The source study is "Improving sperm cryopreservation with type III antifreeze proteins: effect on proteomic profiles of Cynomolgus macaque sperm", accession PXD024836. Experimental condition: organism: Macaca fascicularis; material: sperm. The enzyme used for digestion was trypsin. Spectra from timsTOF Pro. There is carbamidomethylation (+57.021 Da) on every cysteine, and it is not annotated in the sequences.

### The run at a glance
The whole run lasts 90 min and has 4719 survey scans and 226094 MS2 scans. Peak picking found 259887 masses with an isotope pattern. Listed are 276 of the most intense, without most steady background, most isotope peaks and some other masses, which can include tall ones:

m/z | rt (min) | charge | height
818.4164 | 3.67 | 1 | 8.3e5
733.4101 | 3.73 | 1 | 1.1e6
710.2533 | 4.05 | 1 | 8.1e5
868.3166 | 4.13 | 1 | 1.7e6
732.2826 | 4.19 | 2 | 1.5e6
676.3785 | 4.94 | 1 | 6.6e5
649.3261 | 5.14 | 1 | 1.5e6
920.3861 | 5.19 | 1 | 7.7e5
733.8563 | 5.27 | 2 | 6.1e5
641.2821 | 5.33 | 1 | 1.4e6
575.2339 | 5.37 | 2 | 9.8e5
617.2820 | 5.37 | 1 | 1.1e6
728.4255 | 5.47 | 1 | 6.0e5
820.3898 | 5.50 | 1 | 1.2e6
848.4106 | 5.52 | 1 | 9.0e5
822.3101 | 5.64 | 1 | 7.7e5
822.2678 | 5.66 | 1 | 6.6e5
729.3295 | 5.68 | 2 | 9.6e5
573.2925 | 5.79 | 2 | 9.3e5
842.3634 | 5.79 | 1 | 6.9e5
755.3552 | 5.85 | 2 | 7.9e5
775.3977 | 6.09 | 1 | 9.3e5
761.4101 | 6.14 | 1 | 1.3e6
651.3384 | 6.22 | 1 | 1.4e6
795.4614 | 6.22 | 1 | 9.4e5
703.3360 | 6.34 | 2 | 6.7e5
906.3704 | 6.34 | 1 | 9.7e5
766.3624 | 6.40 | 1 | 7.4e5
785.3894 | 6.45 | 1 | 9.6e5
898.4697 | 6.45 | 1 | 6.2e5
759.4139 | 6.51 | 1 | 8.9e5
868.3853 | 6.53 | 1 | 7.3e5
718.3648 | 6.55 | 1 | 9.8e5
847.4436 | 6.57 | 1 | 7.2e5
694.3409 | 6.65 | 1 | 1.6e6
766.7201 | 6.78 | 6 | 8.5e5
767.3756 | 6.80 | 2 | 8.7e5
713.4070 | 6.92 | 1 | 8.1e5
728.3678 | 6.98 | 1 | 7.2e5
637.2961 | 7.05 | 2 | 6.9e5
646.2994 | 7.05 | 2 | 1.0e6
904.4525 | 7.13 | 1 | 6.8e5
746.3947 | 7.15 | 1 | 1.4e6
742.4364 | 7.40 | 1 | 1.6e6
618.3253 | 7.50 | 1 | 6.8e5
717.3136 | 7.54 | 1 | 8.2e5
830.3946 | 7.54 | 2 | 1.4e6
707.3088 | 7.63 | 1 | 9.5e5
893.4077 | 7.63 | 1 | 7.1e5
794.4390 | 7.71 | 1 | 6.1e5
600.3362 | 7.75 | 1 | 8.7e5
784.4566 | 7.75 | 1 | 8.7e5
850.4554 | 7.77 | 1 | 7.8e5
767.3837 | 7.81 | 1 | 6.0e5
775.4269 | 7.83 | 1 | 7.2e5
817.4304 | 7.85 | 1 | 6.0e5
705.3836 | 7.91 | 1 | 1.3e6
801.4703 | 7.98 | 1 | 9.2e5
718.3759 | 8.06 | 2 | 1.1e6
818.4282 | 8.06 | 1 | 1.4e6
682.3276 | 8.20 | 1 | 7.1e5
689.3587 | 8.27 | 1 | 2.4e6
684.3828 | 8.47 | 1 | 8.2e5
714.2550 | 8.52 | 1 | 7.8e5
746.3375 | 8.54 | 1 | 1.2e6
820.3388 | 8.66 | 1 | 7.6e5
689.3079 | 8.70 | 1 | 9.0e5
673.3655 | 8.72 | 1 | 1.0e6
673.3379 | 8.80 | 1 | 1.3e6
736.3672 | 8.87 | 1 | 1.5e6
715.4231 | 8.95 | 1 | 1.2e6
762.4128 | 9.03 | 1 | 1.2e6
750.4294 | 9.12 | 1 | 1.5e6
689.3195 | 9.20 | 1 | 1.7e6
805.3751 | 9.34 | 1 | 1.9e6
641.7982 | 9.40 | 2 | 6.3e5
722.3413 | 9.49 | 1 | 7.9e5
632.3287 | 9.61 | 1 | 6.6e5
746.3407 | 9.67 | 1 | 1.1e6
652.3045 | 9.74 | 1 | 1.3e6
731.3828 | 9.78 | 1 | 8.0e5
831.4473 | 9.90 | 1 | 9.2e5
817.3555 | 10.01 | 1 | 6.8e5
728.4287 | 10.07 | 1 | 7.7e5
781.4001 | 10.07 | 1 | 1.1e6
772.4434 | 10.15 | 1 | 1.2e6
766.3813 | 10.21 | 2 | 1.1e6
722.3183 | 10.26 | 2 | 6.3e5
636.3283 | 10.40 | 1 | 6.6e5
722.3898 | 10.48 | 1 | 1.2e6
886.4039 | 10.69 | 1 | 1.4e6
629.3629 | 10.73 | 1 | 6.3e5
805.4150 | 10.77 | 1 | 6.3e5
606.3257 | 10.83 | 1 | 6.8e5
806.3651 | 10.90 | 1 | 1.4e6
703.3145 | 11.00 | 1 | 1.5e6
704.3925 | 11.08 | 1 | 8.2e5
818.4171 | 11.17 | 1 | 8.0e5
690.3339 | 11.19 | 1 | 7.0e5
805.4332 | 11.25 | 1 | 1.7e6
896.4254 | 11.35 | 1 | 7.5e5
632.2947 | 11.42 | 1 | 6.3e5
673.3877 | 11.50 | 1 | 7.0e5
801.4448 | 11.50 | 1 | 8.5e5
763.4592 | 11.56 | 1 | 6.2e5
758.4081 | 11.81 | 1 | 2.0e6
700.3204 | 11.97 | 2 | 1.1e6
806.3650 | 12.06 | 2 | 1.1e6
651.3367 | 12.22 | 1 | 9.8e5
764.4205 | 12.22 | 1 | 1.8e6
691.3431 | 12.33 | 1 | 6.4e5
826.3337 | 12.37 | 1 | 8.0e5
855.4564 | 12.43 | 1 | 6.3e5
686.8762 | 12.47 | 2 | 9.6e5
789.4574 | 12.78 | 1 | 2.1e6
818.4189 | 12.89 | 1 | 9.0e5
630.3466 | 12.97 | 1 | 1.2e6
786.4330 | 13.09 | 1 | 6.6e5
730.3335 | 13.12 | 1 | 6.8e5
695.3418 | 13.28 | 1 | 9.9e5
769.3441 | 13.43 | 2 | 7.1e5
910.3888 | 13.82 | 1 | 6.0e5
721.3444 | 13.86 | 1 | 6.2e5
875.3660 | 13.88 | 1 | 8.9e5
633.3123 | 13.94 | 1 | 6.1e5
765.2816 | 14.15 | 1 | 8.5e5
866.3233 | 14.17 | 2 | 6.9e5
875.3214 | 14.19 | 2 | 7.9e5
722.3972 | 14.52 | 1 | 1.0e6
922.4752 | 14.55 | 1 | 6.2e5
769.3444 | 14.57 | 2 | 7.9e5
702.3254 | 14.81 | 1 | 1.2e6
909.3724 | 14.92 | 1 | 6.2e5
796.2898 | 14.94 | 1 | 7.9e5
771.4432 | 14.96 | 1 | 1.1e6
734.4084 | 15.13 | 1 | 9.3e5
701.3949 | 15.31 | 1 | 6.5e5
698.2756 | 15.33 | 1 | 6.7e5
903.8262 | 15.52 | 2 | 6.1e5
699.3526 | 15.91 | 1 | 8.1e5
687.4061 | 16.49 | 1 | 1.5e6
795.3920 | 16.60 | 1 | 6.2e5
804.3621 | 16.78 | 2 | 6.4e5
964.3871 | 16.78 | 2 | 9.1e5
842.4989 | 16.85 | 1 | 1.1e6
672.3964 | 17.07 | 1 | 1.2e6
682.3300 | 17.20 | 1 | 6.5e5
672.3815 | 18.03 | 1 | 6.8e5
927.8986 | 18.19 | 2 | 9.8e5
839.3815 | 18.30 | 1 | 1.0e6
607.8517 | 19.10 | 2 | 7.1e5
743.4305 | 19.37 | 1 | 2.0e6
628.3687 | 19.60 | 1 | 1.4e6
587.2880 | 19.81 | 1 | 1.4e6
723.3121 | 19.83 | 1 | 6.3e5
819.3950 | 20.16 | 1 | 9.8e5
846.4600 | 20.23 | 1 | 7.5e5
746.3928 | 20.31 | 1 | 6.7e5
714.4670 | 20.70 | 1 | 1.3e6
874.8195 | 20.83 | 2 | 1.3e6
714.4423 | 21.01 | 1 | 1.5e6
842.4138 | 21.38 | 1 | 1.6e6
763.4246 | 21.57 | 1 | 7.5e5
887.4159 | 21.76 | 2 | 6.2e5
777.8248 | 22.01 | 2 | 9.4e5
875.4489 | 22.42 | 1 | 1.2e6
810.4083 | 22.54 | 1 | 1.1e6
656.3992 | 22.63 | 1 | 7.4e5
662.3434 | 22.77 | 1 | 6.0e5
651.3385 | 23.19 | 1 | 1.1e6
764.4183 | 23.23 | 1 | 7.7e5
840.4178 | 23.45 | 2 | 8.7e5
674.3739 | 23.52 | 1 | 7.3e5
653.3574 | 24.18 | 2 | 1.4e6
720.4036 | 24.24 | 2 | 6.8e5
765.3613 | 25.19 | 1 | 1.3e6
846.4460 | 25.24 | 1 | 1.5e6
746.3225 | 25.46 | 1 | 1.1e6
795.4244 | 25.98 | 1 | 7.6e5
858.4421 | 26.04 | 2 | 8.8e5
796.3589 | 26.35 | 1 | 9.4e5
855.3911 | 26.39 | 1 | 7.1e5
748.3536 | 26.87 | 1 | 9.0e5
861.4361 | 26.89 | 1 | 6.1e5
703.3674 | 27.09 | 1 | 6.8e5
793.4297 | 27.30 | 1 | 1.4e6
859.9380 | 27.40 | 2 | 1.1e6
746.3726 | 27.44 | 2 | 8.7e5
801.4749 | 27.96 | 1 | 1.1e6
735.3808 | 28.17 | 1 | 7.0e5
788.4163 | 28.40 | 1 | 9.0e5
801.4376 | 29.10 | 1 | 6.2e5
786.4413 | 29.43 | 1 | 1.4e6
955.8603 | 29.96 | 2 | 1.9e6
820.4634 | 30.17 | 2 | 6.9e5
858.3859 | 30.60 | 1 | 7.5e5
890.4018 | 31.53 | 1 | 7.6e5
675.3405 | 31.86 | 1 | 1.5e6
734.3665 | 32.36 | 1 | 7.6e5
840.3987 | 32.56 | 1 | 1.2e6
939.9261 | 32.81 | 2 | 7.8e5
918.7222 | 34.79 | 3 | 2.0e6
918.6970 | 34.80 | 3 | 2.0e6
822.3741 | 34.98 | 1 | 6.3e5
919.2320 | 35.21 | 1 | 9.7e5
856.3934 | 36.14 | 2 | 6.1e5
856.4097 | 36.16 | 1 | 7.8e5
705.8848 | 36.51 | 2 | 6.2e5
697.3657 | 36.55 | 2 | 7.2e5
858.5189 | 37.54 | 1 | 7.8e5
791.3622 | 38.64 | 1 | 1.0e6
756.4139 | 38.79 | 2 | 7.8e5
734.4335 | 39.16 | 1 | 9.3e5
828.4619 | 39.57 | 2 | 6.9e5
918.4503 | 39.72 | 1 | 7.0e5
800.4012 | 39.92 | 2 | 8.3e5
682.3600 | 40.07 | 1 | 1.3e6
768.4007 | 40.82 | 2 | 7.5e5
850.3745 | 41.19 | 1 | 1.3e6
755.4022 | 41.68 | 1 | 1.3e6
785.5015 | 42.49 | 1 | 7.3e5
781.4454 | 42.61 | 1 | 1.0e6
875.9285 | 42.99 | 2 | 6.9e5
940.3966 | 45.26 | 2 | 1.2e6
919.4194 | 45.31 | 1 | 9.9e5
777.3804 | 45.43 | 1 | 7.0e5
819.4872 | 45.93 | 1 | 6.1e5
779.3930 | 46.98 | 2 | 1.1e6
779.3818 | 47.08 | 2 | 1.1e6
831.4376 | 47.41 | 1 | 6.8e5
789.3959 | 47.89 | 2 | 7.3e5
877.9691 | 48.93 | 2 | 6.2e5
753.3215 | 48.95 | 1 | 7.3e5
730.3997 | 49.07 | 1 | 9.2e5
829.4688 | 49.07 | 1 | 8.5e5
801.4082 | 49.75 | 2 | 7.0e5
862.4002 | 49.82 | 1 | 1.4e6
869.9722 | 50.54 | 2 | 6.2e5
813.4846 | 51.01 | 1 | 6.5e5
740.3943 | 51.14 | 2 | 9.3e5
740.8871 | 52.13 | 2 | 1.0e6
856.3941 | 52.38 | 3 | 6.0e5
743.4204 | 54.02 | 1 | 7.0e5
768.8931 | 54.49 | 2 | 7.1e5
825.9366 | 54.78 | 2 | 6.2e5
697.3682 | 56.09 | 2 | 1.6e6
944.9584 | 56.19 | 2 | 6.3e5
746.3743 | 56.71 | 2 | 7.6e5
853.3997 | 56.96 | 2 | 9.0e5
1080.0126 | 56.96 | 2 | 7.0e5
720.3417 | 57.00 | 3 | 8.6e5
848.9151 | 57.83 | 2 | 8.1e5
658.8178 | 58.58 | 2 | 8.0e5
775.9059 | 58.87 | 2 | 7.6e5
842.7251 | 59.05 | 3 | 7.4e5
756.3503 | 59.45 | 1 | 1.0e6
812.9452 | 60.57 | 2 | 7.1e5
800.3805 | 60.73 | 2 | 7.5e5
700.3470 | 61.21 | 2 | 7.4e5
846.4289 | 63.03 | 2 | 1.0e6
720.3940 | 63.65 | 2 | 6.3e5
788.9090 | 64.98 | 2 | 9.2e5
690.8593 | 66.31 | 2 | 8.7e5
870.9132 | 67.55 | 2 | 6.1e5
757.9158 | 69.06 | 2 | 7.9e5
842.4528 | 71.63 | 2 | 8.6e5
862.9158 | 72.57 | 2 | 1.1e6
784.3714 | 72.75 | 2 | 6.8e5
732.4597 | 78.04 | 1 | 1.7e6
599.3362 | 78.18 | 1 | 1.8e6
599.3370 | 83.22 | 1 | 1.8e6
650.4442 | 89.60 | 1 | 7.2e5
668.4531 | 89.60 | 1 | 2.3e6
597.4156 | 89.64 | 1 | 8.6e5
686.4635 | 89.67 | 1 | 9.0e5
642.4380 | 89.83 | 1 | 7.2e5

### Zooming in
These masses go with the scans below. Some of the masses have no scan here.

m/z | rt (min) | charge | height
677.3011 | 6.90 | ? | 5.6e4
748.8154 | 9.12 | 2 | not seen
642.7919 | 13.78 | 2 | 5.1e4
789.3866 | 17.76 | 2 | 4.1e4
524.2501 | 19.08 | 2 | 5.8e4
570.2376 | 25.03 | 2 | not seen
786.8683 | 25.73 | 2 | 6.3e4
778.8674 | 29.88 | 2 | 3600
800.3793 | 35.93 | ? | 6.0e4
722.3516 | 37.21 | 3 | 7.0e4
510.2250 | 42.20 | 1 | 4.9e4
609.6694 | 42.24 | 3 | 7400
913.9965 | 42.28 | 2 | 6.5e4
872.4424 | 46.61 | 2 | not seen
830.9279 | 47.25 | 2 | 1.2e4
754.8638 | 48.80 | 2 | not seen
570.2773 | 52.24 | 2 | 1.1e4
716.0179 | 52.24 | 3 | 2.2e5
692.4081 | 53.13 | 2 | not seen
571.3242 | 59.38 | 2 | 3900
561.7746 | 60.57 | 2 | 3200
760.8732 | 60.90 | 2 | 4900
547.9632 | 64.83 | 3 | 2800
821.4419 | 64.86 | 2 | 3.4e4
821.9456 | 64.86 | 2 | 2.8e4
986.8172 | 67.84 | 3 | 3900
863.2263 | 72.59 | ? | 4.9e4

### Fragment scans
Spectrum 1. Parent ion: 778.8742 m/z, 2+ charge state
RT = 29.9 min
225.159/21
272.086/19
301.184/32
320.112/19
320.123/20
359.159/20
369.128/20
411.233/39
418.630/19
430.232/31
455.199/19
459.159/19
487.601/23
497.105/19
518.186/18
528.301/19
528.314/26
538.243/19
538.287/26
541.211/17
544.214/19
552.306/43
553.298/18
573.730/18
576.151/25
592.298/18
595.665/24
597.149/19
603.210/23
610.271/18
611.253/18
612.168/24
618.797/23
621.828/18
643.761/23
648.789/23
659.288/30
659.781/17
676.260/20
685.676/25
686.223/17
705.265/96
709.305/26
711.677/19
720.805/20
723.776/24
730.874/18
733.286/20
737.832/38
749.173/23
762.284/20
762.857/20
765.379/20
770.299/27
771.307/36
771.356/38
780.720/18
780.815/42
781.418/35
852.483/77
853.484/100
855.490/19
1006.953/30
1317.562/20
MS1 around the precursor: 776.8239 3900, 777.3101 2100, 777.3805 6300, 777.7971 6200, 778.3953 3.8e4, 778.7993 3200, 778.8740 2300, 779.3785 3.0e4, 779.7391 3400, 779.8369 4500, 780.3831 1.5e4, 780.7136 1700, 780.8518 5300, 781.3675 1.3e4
Sequences that fit:
#1 MADCGGLPQVVQPGK (0.60)
Interpreted peaks: y3 = 301.18, y5 = 528.31, y8 = 852.48, b7 = 705.27, y4-H2O = 411.23

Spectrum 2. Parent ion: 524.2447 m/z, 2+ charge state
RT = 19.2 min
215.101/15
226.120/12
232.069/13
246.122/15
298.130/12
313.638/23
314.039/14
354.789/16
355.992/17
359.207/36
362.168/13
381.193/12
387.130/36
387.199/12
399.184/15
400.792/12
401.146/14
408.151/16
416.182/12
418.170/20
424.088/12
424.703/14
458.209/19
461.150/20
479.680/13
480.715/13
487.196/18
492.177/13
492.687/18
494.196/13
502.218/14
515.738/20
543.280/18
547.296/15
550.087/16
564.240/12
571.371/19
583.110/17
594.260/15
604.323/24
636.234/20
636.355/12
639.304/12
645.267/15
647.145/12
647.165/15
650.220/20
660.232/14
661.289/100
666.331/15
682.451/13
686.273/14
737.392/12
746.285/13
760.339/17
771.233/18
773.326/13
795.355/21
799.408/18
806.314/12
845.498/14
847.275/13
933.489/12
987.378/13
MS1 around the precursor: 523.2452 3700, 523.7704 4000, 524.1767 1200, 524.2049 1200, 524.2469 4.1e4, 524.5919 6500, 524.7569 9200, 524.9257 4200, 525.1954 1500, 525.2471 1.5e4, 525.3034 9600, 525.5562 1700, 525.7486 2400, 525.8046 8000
Sequences that fit:
#1 GFS[Dehydrated]IPECQK (0.25)
Interpreted peaks: y4 = 564.24, y5 = 661.29, b4 = 387.20, b7 = 773.33, y3-NH3 = 418.17, a3 = 246.12, a4 = 359.21, precursor-NH3++ = 515.74

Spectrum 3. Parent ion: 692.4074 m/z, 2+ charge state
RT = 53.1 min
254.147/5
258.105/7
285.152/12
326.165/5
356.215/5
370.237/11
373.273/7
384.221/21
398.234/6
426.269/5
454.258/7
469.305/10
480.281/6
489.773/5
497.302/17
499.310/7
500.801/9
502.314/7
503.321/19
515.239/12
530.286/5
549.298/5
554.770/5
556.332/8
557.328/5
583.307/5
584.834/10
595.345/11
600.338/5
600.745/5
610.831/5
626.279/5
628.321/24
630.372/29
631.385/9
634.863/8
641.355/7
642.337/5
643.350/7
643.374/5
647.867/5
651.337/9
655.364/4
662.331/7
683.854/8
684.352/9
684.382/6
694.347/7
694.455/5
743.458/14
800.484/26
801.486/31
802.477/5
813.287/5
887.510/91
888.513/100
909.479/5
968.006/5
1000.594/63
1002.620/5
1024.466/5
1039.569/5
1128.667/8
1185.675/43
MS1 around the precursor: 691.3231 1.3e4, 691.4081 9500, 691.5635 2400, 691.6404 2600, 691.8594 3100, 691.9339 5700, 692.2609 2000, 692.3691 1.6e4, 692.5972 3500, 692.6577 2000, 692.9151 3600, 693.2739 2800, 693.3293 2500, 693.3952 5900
Sequences that fit:
#1 VVGQISGLQEILK (0.99)
Interpreted peaks: y3 = 373.27, y4 = 502.31, y5 = 630.37, y6 = 743.46, y7 = 800.48, y8 = 887.51, y9 = 1000.59, y9++ = 500.80, y11 = 1185.68, b4 = 384.22, b5 = 497.30, b7 = 641.36, b5-NH3 = 480.28, int QE = 258.11, int VGQ = 285.15, int EIL = 356.22, int VGQI = 398.23, y8 isotope = 888.51

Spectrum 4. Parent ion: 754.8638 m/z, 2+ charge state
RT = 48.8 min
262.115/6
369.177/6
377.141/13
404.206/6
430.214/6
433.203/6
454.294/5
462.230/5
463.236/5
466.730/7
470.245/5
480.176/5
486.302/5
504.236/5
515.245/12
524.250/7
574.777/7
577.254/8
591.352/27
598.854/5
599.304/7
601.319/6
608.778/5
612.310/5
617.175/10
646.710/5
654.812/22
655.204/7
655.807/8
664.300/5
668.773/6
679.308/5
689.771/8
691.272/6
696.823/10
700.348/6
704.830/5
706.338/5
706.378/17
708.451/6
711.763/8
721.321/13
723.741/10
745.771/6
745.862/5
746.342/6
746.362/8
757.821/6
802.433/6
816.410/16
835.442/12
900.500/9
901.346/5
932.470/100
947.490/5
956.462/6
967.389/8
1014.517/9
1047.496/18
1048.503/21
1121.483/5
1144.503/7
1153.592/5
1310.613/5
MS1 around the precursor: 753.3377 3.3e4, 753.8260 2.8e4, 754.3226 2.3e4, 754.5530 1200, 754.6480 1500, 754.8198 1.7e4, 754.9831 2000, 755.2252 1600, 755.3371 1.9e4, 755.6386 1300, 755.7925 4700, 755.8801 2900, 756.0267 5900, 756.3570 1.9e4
Sequences that fit:
#1 TVFNDPEDAVFVR (0.99)
Interpreted peaks: y5 = 591.35, y6 = 706.38, y8 = 932.47, y9 = 1047.50, y9++ = 524.25, y11++ = 654.81, b4 = 462.23, b5 = 577.25, y9-H2O++ = 515.25, y10-NH3 = 1144.50, b8-NH3 = 901.35, precursor-H2O++ = 745.86, precursor-NH3++ = 746.34, int FN = 262.12, int FND = 377.14, int DAVF = 433.20, precursor-H2O++ isotope = 746.36, y9 isotope = 1048.50

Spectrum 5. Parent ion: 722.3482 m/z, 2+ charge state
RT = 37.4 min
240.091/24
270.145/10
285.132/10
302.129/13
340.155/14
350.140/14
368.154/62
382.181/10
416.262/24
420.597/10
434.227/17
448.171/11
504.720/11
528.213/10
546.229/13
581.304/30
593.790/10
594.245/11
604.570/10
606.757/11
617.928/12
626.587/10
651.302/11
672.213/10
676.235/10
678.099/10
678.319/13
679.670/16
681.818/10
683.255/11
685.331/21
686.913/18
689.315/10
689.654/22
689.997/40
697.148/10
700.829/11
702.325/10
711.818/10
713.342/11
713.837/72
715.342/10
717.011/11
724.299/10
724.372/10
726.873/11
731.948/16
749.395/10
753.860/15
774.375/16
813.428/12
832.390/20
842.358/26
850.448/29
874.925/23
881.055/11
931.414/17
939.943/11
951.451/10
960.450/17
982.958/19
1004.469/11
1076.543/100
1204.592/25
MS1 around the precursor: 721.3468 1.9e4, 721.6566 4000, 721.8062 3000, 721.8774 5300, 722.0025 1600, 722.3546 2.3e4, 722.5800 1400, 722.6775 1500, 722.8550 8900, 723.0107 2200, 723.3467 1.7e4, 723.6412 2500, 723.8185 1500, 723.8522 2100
Sequences that fit:
#1 QE[Dehydrated]QPETFWIQR (0.85)
Interpreted peaks: y3 = 416.26, y5 = 749.40, y6 = 850.45, y8 = 1076.54, y9 = 1204.59, b2 = 240.09, b3 = 368.15, b5 = 594.25, b7 = 842.36, y9-H2O++ = 593.79, b3-H2O = 350.14, b4-NH3 = 448.17, a3 = 340.16, precursor-H2O++ = 713.34, precursor-NH3++ = 713.84, int PETFWI = 774.38

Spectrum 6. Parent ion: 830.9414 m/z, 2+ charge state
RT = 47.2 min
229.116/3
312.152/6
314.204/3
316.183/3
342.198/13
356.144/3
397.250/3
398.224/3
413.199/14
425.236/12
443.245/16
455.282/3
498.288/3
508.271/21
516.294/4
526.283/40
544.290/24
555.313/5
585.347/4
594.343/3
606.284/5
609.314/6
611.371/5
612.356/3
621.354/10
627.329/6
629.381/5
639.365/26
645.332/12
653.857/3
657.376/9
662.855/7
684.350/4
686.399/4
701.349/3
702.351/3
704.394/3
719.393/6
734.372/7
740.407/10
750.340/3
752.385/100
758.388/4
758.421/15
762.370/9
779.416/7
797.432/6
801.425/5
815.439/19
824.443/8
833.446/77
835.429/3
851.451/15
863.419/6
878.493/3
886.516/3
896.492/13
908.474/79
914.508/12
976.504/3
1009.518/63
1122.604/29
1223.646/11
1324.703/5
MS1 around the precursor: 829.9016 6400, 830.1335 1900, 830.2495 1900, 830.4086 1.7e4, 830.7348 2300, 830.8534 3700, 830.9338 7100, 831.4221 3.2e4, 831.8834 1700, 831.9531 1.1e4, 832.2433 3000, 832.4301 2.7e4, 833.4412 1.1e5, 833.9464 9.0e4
Sequences that fit:
#1 SRPLPVHVREEGER (0.35)
Interpreted peaks: b8 = 886.52

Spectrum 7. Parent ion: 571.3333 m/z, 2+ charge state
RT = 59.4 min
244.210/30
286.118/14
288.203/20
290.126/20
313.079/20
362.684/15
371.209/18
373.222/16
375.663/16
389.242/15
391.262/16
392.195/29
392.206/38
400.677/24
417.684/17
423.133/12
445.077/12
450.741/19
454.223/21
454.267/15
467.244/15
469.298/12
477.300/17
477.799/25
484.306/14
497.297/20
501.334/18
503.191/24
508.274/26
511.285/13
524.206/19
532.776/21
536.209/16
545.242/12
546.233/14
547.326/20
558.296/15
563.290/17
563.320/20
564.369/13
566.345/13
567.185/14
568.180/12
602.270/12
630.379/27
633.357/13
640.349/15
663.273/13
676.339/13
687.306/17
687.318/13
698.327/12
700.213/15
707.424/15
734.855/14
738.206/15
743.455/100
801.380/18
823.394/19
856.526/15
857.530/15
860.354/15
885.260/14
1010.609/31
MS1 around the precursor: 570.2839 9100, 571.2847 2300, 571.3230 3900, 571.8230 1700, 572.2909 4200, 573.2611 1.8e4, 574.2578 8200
Sequences that fit:
#1 MGPILEILQK (0.99)
Interpreted peaks: y4 = 501.33, y5 = 630.38, y6 = 743.46, y7 = 856.53, y8++ = 477.30, y9 = 1010.61, b3 = 286.12, y4-NH3 = 484.31, y9-NH3++ = 497.30, int ILEI = 469.30, int PILEI = 566.35, y7 isotope = 857.53

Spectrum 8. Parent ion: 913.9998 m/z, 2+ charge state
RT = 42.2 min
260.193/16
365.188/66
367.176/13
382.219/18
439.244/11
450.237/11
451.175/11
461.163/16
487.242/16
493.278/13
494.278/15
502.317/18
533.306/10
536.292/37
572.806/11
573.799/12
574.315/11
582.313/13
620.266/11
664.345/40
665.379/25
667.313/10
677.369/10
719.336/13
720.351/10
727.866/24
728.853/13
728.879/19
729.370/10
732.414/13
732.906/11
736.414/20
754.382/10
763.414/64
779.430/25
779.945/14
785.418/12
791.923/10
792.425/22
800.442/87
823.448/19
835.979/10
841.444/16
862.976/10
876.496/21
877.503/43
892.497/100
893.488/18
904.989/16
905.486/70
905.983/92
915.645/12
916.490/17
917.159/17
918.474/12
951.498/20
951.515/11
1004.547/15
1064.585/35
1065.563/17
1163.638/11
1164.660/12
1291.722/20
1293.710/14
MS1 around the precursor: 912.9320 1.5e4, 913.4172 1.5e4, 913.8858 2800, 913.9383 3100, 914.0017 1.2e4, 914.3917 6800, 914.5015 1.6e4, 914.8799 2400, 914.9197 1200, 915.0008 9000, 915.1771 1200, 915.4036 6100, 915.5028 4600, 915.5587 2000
Sequences that fit:
#1 NIHK[Carbamyl]QVIQSAYEIIK (0.90)
Interpreted peaks: y2 = 260.19, y4 = 502.32, y5 = 665.38, y6 = 736.41, y7 = 823.45, y8 = 951.52, y9 = 1064.59, y10 = 1163.64, y11 = 1291.72, y13++ = 800.44, b3 = 365.19, b4 = 536.29, b5 = 664.35, b6 = 763.41, b7 = 876.50, b8 = 1004.55, b12++ = 727.87, y13-NH3++ = 791.92, b10-H2O++ = 572.81, precursor-H2O++ = 904.99, precursor-NH3++ = 905.49, int SAYE = 451.18, precursor-NH3++ isotope = 905.98

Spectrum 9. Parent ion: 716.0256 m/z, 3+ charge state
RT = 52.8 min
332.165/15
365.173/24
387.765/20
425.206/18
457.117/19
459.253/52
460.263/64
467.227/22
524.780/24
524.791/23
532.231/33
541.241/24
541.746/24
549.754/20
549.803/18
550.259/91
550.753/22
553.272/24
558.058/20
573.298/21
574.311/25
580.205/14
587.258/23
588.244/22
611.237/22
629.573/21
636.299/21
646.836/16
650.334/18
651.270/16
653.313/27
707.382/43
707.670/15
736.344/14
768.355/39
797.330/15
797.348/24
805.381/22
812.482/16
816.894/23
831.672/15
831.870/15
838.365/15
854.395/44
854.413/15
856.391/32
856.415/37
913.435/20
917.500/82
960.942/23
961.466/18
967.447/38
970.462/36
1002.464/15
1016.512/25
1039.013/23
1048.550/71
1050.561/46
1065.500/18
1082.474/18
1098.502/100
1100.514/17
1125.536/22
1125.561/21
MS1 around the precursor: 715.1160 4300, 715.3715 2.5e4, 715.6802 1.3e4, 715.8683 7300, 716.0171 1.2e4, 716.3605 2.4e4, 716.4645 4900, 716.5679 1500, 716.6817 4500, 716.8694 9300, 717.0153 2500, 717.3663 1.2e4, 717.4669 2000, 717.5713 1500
Sequences that fit:
#1 PLARPPGLDMPFSNTTEFR (0.60)
Interpreted peaks: y5 = 653.31, y7 = 854.40, y9 = 1098.50, y9++ = 549.75, b9 = 917.50, b9++ = 459.25, b10 = 1048.55, b10++ = 524.78, b11++ = 573.30, b12++ = 646.84, y5-NH3 = 636.30, y9-NH3++ = 541.24, y14-H2O++ = 797.35, y18-NH3++ = 1016.51, y9-NH3++ isotope = 541.75

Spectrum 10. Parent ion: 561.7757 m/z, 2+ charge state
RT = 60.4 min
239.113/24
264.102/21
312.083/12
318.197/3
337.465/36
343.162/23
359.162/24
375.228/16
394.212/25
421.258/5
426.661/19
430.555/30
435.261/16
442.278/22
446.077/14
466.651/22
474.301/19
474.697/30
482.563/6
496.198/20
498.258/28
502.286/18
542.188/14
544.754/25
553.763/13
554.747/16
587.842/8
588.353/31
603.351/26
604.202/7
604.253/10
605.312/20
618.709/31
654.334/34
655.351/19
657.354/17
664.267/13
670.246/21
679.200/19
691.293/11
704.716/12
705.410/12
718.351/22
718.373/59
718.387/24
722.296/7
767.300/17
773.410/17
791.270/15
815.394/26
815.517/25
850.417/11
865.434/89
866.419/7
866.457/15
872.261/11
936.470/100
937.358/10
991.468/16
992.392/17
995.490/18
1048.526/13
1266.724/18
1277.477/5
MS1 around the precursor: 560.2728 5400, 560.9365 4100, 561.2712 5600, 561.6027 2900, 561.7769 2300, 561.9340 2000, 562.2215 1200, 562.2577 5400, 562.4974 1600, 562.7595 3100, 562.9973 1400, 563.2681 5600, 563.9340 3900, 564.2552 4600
Sequences that fit:
#1 WAFDEVISR (0.95)
Interpreted peaks: y3 = 375.23, y4 = 474.30, y5 = 603.35, y6 = 718.37, y7 = 865.43, y8 = 936.47

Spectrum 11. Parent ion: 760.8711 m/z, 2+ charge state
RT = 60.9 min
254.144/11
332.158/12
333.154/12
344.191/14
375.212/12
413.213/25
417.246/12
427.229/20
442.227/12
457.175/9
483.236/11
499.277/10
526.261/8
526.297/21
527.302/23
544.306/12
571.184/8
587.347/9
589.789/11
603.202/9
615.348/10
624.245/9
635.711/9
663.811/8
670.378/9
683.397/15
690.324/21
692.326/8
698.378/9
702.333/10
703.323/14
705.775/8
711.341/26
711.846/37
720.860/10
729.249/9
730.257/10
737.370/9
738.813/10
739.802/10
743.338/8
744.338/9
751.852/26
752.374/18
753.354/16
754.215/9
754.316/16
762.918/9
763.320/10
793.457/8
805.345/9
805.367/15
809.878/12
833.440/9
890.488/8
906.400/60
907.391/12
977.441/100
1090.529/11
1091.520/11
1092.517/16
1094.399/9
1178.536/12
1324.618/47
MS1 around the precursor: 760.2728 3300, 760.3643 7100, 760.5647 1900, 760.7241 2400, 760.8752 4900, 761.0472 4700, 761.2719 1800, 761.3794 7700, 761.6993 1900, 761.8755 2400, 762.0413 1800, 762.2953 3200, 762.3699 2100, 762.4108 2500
Sequences that fit:
#1 VPFSIATDNLQCR (0.99)
Interpreted peaks: y5 = 690.32, y6 = 805.37, y7 = 906.40, y8 = 977.44, y9 = 1090.53, y11 = 1324.62, y12++ = 711.34, b3 = 344.19, b5 = 544.31, b6 = 615.35, y12-H2O++ = 702.33, b4-H2O = 413.21, b5-H2O = 526.30, b7-H2O = 698.38, a6 = 587.35, precursor-NH3++ = 752.37, int PFS = 332.16, y12++ isotope = 711.85

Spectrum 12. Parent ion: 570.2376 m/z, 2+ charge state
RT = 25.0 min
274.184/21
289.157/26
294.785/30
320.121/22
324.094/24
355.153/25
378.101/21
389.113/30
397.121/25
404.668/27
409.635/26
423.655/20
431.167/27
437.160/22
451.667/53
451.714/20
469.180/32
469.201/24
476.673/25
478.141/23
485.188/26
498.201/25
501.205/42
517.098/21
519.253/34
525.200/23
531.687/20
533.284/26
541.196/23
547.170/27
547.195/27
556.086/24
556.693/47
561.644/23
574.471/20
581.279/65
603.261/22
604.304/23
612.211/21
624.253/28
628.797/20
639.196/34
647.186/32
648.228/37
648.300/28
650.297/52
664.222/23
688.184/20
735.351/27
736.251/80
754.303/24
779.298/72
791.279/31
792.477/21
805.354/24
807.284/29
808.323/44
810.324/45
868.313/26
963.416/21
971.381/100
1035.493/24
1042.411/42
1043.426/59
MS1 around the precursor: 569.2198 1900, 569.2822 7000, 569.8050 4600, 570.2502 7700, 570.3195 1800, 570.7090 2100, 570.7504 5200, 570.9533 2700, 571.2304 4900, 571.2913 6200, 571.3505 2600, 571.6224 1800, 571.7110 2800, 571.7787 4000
Sequences that fit:
#1 PAYCEDAWK (0.99)
Interpreted peaks: y4 = 519.25, y5 = 648.30, y6 = 808.32, y6++ = 404.67, y7 = 971.38, y8 = 1042.41, b6 = 736.25, b7 = 807.28, a7 = 779.30

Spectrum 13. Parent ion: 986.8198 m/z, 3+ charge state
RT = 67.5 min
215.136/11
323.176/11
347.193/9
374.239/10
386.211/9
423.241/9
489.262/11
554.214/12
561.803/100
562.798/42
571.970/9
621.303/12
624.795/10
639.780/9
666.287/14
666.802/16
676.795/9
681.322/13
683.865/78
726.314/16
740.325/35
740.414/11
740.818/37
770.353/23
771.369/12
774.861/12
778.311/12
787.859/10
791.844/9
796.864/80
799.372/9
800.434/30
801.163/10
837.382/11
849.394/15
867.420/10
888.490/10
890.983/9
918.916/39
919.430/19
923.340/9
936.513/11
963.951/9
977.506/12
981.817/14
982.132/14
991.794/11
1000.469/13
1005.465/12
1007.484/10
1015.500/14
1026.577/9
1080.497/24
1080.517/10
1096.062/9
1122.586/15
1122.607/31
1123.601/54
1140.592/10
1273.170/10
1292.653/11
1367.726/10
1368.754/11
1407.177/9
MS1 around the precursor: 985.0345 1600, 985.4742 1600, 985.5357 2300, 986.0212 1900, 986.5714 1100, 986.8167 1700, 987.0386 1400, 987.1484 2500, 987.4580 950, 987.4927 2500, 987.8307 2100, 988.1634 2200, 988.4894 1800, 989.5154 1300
Sequences that fit:
#1 ACPSHQPDISSGLELPFPPGAPTLDNIK (0.60)
Interpreted peaks: y3 = 374.24, y4 = 489.26, y7 = 800.43, y11 = 1122.61, y11++ = 561.80, y13++ = 683.87, y14++ = 740.41, b7 = 778.31, b14++ = 740.33, b15++ = 796.86, b17++ = 918.92, b13-H2O++ = 666.80, b15-H2O++ = 787.86

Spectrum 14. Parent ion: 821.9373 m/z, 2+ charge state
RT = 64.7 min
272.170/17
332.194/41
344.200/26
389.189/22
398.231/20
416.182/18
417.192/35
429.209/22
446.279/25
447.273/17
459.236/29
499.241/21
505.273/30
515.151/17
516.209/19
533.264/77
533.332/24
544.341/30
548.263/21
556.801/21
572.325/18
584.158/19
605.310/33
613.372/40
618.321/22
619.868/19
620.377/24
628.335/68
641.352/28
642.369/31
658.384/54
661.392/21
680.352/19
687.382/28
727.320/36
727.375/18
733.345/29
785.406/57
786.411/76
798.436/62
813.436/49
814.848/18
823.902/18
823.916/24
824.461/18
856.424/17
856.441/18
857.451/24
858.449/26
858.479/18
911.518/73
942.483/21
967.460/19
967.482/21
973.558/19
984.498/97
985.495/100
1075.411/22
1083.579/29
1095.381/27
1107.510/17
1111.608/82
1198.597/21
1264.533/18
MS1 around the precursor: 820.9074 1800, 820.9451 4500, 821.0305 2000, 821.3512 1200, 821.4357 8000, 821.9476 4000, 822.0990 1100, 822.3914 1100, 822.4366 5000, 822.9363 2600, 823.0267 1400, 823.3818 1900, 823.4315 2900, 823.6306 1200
Sequences that fit:
#1 LAFLN[Deamidated]VQAAEEALPR (0.60)
#2 LAFLNVQ[Deamidated]AAEEALPR (0.35)
Interpreted peaks under the best match: y2 = 272.17, y7 = 785.41, y8 = 856.44, y9 = 984.50, y10 = 1083.58, y11 = 1198.60, b3 = 332.19, b8 = 858.48, y9-NH3 = 967.48, b6-H2O = 641.35, precursor-NH3++ = 813.44, y9 isotope = 985.50

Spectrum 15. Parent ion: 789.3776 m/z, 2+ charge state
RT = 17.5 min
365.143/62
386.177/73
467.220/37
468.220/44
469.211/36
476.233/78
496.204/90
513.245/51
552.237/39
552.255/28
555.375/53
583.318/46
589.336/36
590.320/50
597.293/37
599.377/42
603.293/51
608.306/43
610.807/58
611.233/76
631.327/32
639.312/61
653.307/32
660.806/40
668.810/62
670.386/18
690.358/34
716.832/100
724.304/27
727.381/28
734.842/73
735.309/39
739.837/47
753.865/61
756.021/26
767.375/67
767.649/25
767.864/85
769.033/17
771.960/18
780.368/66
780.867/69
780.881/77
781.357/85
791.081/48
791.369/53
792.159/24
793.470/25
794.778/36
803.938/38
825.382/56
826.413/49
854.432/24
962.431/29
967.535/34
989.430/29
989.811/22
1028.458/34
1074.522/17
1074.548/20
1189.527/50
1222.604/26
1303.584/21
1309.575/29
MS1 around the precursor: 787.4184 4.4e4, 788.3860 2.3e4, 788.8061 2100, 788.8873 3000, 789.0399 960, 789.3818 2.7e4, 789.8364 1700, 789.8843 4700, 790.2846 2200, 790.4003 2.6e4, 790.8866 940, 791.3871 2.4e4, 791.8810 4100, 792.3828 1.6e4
Sequences that fit:
#1 ATEGHDLQHISNQK (0.70)
Interpreted peaks: y4 = 476.23, y5 = 589.34, y7 = 854.43, y8 = 967.54, y13++ = 753.87, b5 = 496.20, b6 = 611.23, b7 = 724.30, b9 = 989.43, b11 = 1189.53, b12 = 1303.58, precursor-H2O++ = 780.37, precursor-NH3++ = 780.87

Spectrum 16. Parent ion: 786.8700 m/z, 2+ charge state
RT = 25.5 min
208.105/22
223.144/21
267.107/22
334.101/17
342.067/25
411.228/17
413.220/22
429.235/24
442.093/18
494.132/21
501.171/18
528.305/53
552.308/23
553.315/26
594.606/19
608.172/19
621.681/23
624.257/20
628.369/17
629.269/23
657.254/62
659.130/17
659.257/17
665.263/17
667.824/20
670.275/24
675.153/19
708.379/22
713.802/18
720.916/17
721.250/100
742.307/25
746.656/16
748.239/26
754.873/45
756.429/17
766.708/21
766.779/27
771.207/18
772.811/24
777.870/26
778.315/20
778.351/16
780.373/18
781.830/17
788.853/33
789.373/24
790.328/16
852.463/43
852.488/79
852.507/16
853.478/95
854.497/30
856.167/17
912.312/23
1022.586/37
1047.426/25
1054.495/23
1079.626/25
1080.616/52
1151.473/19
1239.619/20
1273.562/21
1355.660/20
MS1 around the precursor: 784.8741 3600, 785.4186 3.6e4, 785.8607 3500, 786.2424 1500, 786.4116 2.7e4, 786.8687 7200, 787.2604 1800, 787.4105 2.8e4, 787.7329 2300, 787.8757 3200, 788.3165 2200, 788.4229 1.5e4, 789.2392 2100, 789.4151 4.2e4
Sequences that fit:
#1 M[Oxidation]ADCGGLPQVVQPGK (0.90)
Interpreted peaks: y4 = 429.24, y5 = 528.31, y8 = 852.49, y10 = 1022.59, y11 = 1079.63, y12 = 1239.62, b3 = 334.10, b4 = 494.13, b6 = 608.17, b7 = 721.25, y4-H2O = 411.23, b7-CH4SO = 657.25, precursor-CH4SO++ = 754.87, precursor-H2O++ = 777.87, precursor-NH3++ = 778.35, int PQVVQ = 552.31

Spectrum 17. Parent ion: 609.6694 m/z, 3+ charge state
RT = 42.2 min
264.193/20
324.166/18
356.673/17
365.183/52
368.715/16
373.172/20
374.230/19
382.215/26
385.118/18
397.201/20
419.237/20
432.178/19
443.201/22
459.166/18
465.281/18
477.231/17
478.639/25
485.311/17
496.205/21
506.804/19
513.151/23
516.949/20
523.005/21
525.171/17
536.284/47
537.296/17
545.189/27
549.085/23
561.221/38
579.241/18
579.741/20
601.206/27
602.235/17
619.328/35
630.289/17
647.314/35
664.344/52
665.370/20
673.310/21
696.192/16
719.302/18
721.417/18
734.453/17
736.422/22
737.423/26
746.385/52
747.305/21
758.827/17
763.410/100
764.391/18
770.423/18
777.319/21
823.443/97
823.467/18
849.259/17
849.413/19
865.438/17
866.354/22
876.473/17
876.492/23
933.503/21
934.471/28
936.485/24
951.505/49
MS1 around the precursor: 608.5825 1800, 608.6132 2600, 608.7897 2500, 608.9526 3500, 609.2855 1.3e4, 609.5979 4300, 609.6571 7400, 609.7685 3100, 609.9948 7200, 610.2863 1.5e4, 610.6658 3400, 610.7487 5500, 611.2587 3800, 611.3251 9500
Sequences that fit:
#1 NIHK[Carbamyl]QVIQSAYEIIK (0.40)
Interpreted peaks: y5 = 665.37, y6 = 736.42, y6++ = 368.72, y7 = 823.47, y8 = 951.51, b3 = 365.18, b4 = 536.28, b5 = 664.34, b6 = 763.41, b6++ = 382.22, b7 = 876.49, y8-H2O = 933.50, y8-NH3 = 934.47, b5-NH3 = 647.31, b5-NH3++ = 324.17, b6-NH3 = 746.39, b9-H2O++ = 537.30, int AYEI = 477.23

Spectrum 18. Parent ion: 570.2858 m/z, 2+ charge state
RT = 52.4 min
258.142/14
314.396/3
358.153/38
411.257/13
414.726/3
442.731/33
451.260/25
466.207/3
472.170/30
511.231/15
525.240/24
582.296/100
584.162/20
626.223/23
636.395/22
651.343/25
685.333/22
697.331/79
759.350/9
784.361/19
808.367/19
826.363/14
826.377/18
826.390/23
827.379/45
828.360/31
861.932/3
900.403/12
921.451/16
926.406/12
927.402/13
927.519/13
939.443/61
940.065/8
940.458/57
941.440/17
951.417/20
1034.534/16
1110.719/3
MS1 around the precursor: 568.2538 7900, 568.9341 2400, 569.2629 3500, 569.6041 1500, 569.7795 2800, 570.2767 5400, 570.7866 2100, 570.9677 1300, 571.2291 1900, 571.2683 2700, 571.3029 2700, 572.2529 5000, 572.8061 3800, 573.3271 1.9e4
Sequences that fit:
#1 SLLEDMIYR (0.99)
Interpreted peaks: y3 = 451.26, y4 = 582.30, y5 = 697.33, y6 = 826.38, y7 = 939.44, y6-H2O = 808.37, y7-H2O = 921.45, y8-H2O = 1034.53, int LED = 358.15

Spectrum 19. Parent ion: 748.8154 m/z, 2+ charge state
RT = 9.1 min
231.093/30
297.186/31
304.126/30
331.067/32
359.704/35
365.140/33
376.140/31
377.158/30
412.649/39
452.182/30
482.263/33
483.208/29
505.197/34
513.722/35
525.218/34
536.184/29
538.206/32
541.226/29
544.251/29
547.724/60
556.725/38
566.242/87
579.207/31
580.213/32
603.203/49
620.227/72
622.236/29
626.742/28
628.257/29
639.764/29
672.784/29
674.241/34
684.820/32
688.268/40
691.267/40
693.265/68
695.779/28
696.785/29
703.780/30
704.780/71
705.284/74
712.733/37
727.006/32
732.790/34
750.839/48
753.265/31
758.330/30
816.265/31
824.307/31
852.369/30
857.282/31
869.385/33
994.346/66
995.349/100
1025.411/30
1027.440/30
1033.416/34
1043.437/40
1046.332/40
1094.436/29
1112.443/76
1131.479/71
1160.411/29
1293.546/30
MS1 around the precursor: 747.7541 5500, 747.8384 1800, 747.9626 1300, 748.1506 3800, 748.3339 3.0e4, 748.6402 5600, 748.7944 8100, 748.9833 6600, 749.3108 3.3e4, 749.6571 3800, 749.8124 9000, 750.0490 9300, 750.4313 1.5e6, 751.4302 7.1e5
Sequences that fit:
#1 WTGHGGSVSSSSYNA (0.70)
Interpreted peaks: y5 = 541.23, y6 = 628.26, b9 = 869.39, b11 = 1043.44, b13 = 1293.55, b14-NH3++ = 695.78

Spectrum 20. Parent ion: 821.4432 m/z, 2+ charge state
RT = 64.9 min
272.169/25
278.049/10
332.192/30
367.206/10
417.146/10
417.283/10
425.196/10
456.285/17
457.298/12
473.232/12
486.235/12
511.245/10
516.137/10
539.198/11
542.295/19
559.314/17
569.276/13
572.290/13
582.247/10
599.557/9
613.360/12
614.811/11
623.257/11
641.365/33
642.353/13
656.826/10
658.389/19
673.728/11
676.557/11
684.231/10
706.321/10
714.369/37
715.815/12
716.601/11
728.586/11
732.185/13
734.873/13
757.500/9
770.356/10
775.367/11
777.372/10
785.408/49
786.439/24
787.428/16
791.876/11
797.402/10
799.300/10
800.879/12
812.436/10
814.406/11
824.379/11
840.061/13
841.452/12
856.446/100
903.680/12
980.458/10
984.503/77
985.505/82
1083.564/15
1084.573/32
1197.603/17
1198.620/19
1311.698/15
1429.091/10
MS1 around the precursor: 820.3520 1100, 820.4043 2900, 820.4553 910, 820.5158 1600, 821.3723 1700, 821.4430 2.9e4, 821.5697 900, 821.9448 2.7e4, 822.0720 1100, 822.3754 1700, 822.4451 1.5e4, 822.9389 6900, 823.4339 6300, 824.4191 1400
Sequences that fit:
#1 LAFLNVQAAEEALPR (0.99)
Interpreted peaks: y2 = 272.17, y4 = 456.29, y6 = 714.37, y7 = 785.41, y8 = 856.45, y9 = 984.50, y10 = 1083.56, y10++ = 542.30, y11 = 1197.60, b3 = 332.19, b5 = 559.31, b6 = 658.39, b7 = 786.44, b6-NH3 = 641.37, precursor-H2O++ = 812.44, y9 isotope = 985.51

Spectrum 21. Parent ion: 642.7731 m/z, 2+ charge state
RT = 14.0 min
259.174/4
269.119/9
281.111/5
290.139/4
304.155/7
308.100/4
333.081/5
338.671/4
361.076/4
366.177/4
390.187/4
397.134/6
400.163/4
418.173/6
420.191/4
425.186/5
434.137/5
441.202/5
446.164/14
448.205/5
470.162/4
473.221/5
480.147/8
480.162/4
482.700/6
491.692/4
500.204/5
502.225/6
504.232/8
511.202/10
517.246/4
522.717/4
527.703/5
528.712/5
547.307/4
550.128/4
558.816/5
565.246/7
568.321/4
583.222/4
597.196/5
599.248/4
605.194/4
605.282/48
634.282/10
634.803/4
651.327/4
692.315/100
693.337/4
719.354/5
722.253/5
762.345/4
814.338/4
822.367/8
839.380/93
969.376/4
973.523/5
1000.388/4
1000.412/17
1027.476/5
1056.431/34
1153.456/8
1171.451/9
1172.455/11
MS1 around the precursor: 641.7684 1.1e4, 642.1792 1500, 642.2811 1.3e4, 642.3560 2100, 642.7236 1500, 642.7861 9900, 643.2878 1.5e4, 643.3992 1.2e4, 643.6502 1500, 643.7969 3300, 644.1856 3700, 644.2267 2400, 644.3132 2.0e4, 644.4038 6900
Sequences that fit:
#1 LDGCFSTAEER (0.99)
Interpreted peaks: y2 = 304.16, y4 = 504.23, y5 = 605.28, y6 = 692.32, y7 = 839.38, y7++ = 420.19, y8++ = 500.20, y9 = 1056.43, y9++ = 528.71, y10 = 1171.45, b4 = 446.16, y7-NH3 = 822.37, y8-NH3++ = 491.69, y10-H2O = 1153.46, int CF = 308.10, int DGC = 333.08, int DGCF = 480.15, y10 isotope = 1172.46

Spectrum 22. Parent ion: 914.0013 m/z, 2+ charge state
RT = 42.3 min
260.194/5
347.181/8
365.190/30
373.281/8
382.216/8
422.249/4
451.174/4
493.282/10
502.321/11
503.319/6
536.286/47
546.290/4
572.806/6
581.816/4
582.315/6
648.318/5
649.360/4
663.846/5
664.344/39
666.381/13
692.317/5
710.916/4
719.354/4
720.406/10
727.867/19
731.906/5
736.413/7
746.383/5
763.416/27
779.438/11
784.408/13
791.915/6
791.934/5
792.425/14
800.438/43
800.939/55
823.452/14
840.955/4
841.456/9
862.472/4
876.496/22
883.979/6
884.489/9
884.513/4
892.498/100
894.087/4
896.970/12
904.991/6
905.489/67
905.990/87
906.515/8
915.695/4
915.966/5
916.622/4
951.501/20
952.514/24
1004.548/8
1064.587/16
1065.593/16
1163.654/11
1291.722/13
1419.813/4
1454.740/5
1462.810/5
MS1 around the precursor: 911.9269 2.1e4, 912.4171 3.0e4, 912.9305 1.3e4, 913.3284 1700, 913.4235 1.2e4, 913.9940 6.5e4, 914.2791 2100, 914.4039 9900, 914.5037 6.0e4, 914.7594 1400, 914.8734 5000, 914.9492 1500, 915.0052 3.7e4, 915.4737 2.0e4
Sequences that fit: unidentified

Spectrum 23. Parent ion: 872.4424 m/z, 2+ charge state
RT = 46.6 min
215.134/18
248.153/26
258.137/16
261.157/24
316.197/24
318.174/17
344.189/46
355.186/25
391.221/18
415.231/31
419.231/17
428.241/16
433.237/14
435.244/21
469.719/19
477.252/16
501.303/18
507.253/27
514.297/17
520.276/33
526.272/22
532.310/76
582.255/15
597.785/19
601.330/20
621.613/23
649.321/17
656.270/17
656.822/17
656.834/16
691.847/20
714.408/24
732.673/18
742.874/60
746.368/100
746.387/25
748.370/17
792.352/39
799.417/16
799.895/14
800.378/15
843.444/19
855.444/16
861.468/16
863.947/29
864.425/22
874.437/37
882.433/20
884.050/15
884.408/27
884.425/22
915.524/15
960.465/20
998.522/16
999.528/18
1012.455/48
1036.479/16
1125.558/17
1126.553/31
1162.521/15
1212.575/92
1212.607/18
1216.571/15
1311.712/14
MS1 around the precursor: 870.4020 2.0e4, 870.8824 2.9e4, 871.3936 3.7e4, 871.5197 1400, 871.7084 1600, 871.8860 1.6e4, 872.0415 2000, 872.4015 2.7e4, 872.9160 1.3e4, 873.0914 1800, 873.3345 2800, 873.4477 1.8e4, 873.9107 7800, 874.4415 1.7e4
Sequences that fit:
#1 FLTAVSLEHPEMLEK (0.99)
Interpreted peaks: y4 = 520.28, y5 = 649.32, y6 = 746.37, y8 = 1012.46, y9 = 1125.56, y10 = 1212.61, y12++ = 691.85, b2 = 261.16, b4 = 433.24, b5 = 532.31, b8 = 861.47, b9 = 998.52, y10-H2O++ = 597.79, b3-H2O = 344.19, b4-H2O = 415.23, b5-H2O = 514.30, b6-H2O = 601.33, b7-H2O = 714.41, b8-H2O = 843.44, precursor-NH3++ = 863.95, b9 isotope = 999.53

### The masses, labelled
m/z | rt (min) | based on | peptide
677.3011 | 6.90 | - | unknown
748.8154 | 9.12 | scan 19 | WTGHGGSVSSSSYNA (uncertain)
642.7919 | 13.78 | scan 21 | LDGCFSTAEER
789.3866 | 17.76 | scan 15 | ATEGHDLQHISNQK (uncertain)
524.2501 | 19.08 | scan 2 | GFS[Dehydrated]IPECQK (only a guess)
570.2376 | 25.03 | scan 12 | PAYCEDAWK
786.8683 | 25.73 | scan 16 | M[Oxidation]ADCGGLPQVVQPGK
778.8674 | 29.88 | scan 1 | MADCGGLPQVVQPGK (uncertain)
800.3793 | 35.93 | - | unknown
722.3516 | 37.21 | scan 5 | QE[Dehydrated]QPETFWIQR
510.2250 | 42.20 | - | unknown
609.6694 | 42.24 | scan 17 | NIHK[Carbamyl]QVIQSAYEIIK (only a guess)
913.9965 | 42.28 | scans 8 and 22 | NIHK[Carbamyl]QVIQSAYEIIK
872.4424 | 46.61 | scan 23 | FLTAVSLEHPEMLEK
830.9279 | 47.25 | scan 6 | SRPLPVHVREEGER (only a guess)
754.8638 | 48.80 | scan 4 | TVFNDPEDAVFVR
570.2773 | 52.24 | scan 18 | SLLEDMIYR
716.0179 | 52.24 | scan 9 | PLARPPGLDMPFSNTTEFR (uncertain)
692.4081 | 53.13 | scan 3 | VVGQISGLQEILK
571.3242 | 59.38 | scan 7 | MGPILEILQK
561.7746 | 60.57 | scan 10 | WAFDEVISR
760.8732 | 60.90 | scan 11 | VPFSIATDNLQCR
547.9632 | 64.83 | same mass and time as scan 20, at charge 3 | LAFLNVQAAEEALPR
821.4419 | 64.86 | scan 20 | LAFLNVQAAEEALPR
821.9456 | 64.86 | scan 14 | LAFLN[Deamidated]VQAAEEALPR (site uncertain)
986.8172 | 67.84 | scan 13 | ACPSHQPDISSGLELPFPPGAPTLDNIK (uncertain)
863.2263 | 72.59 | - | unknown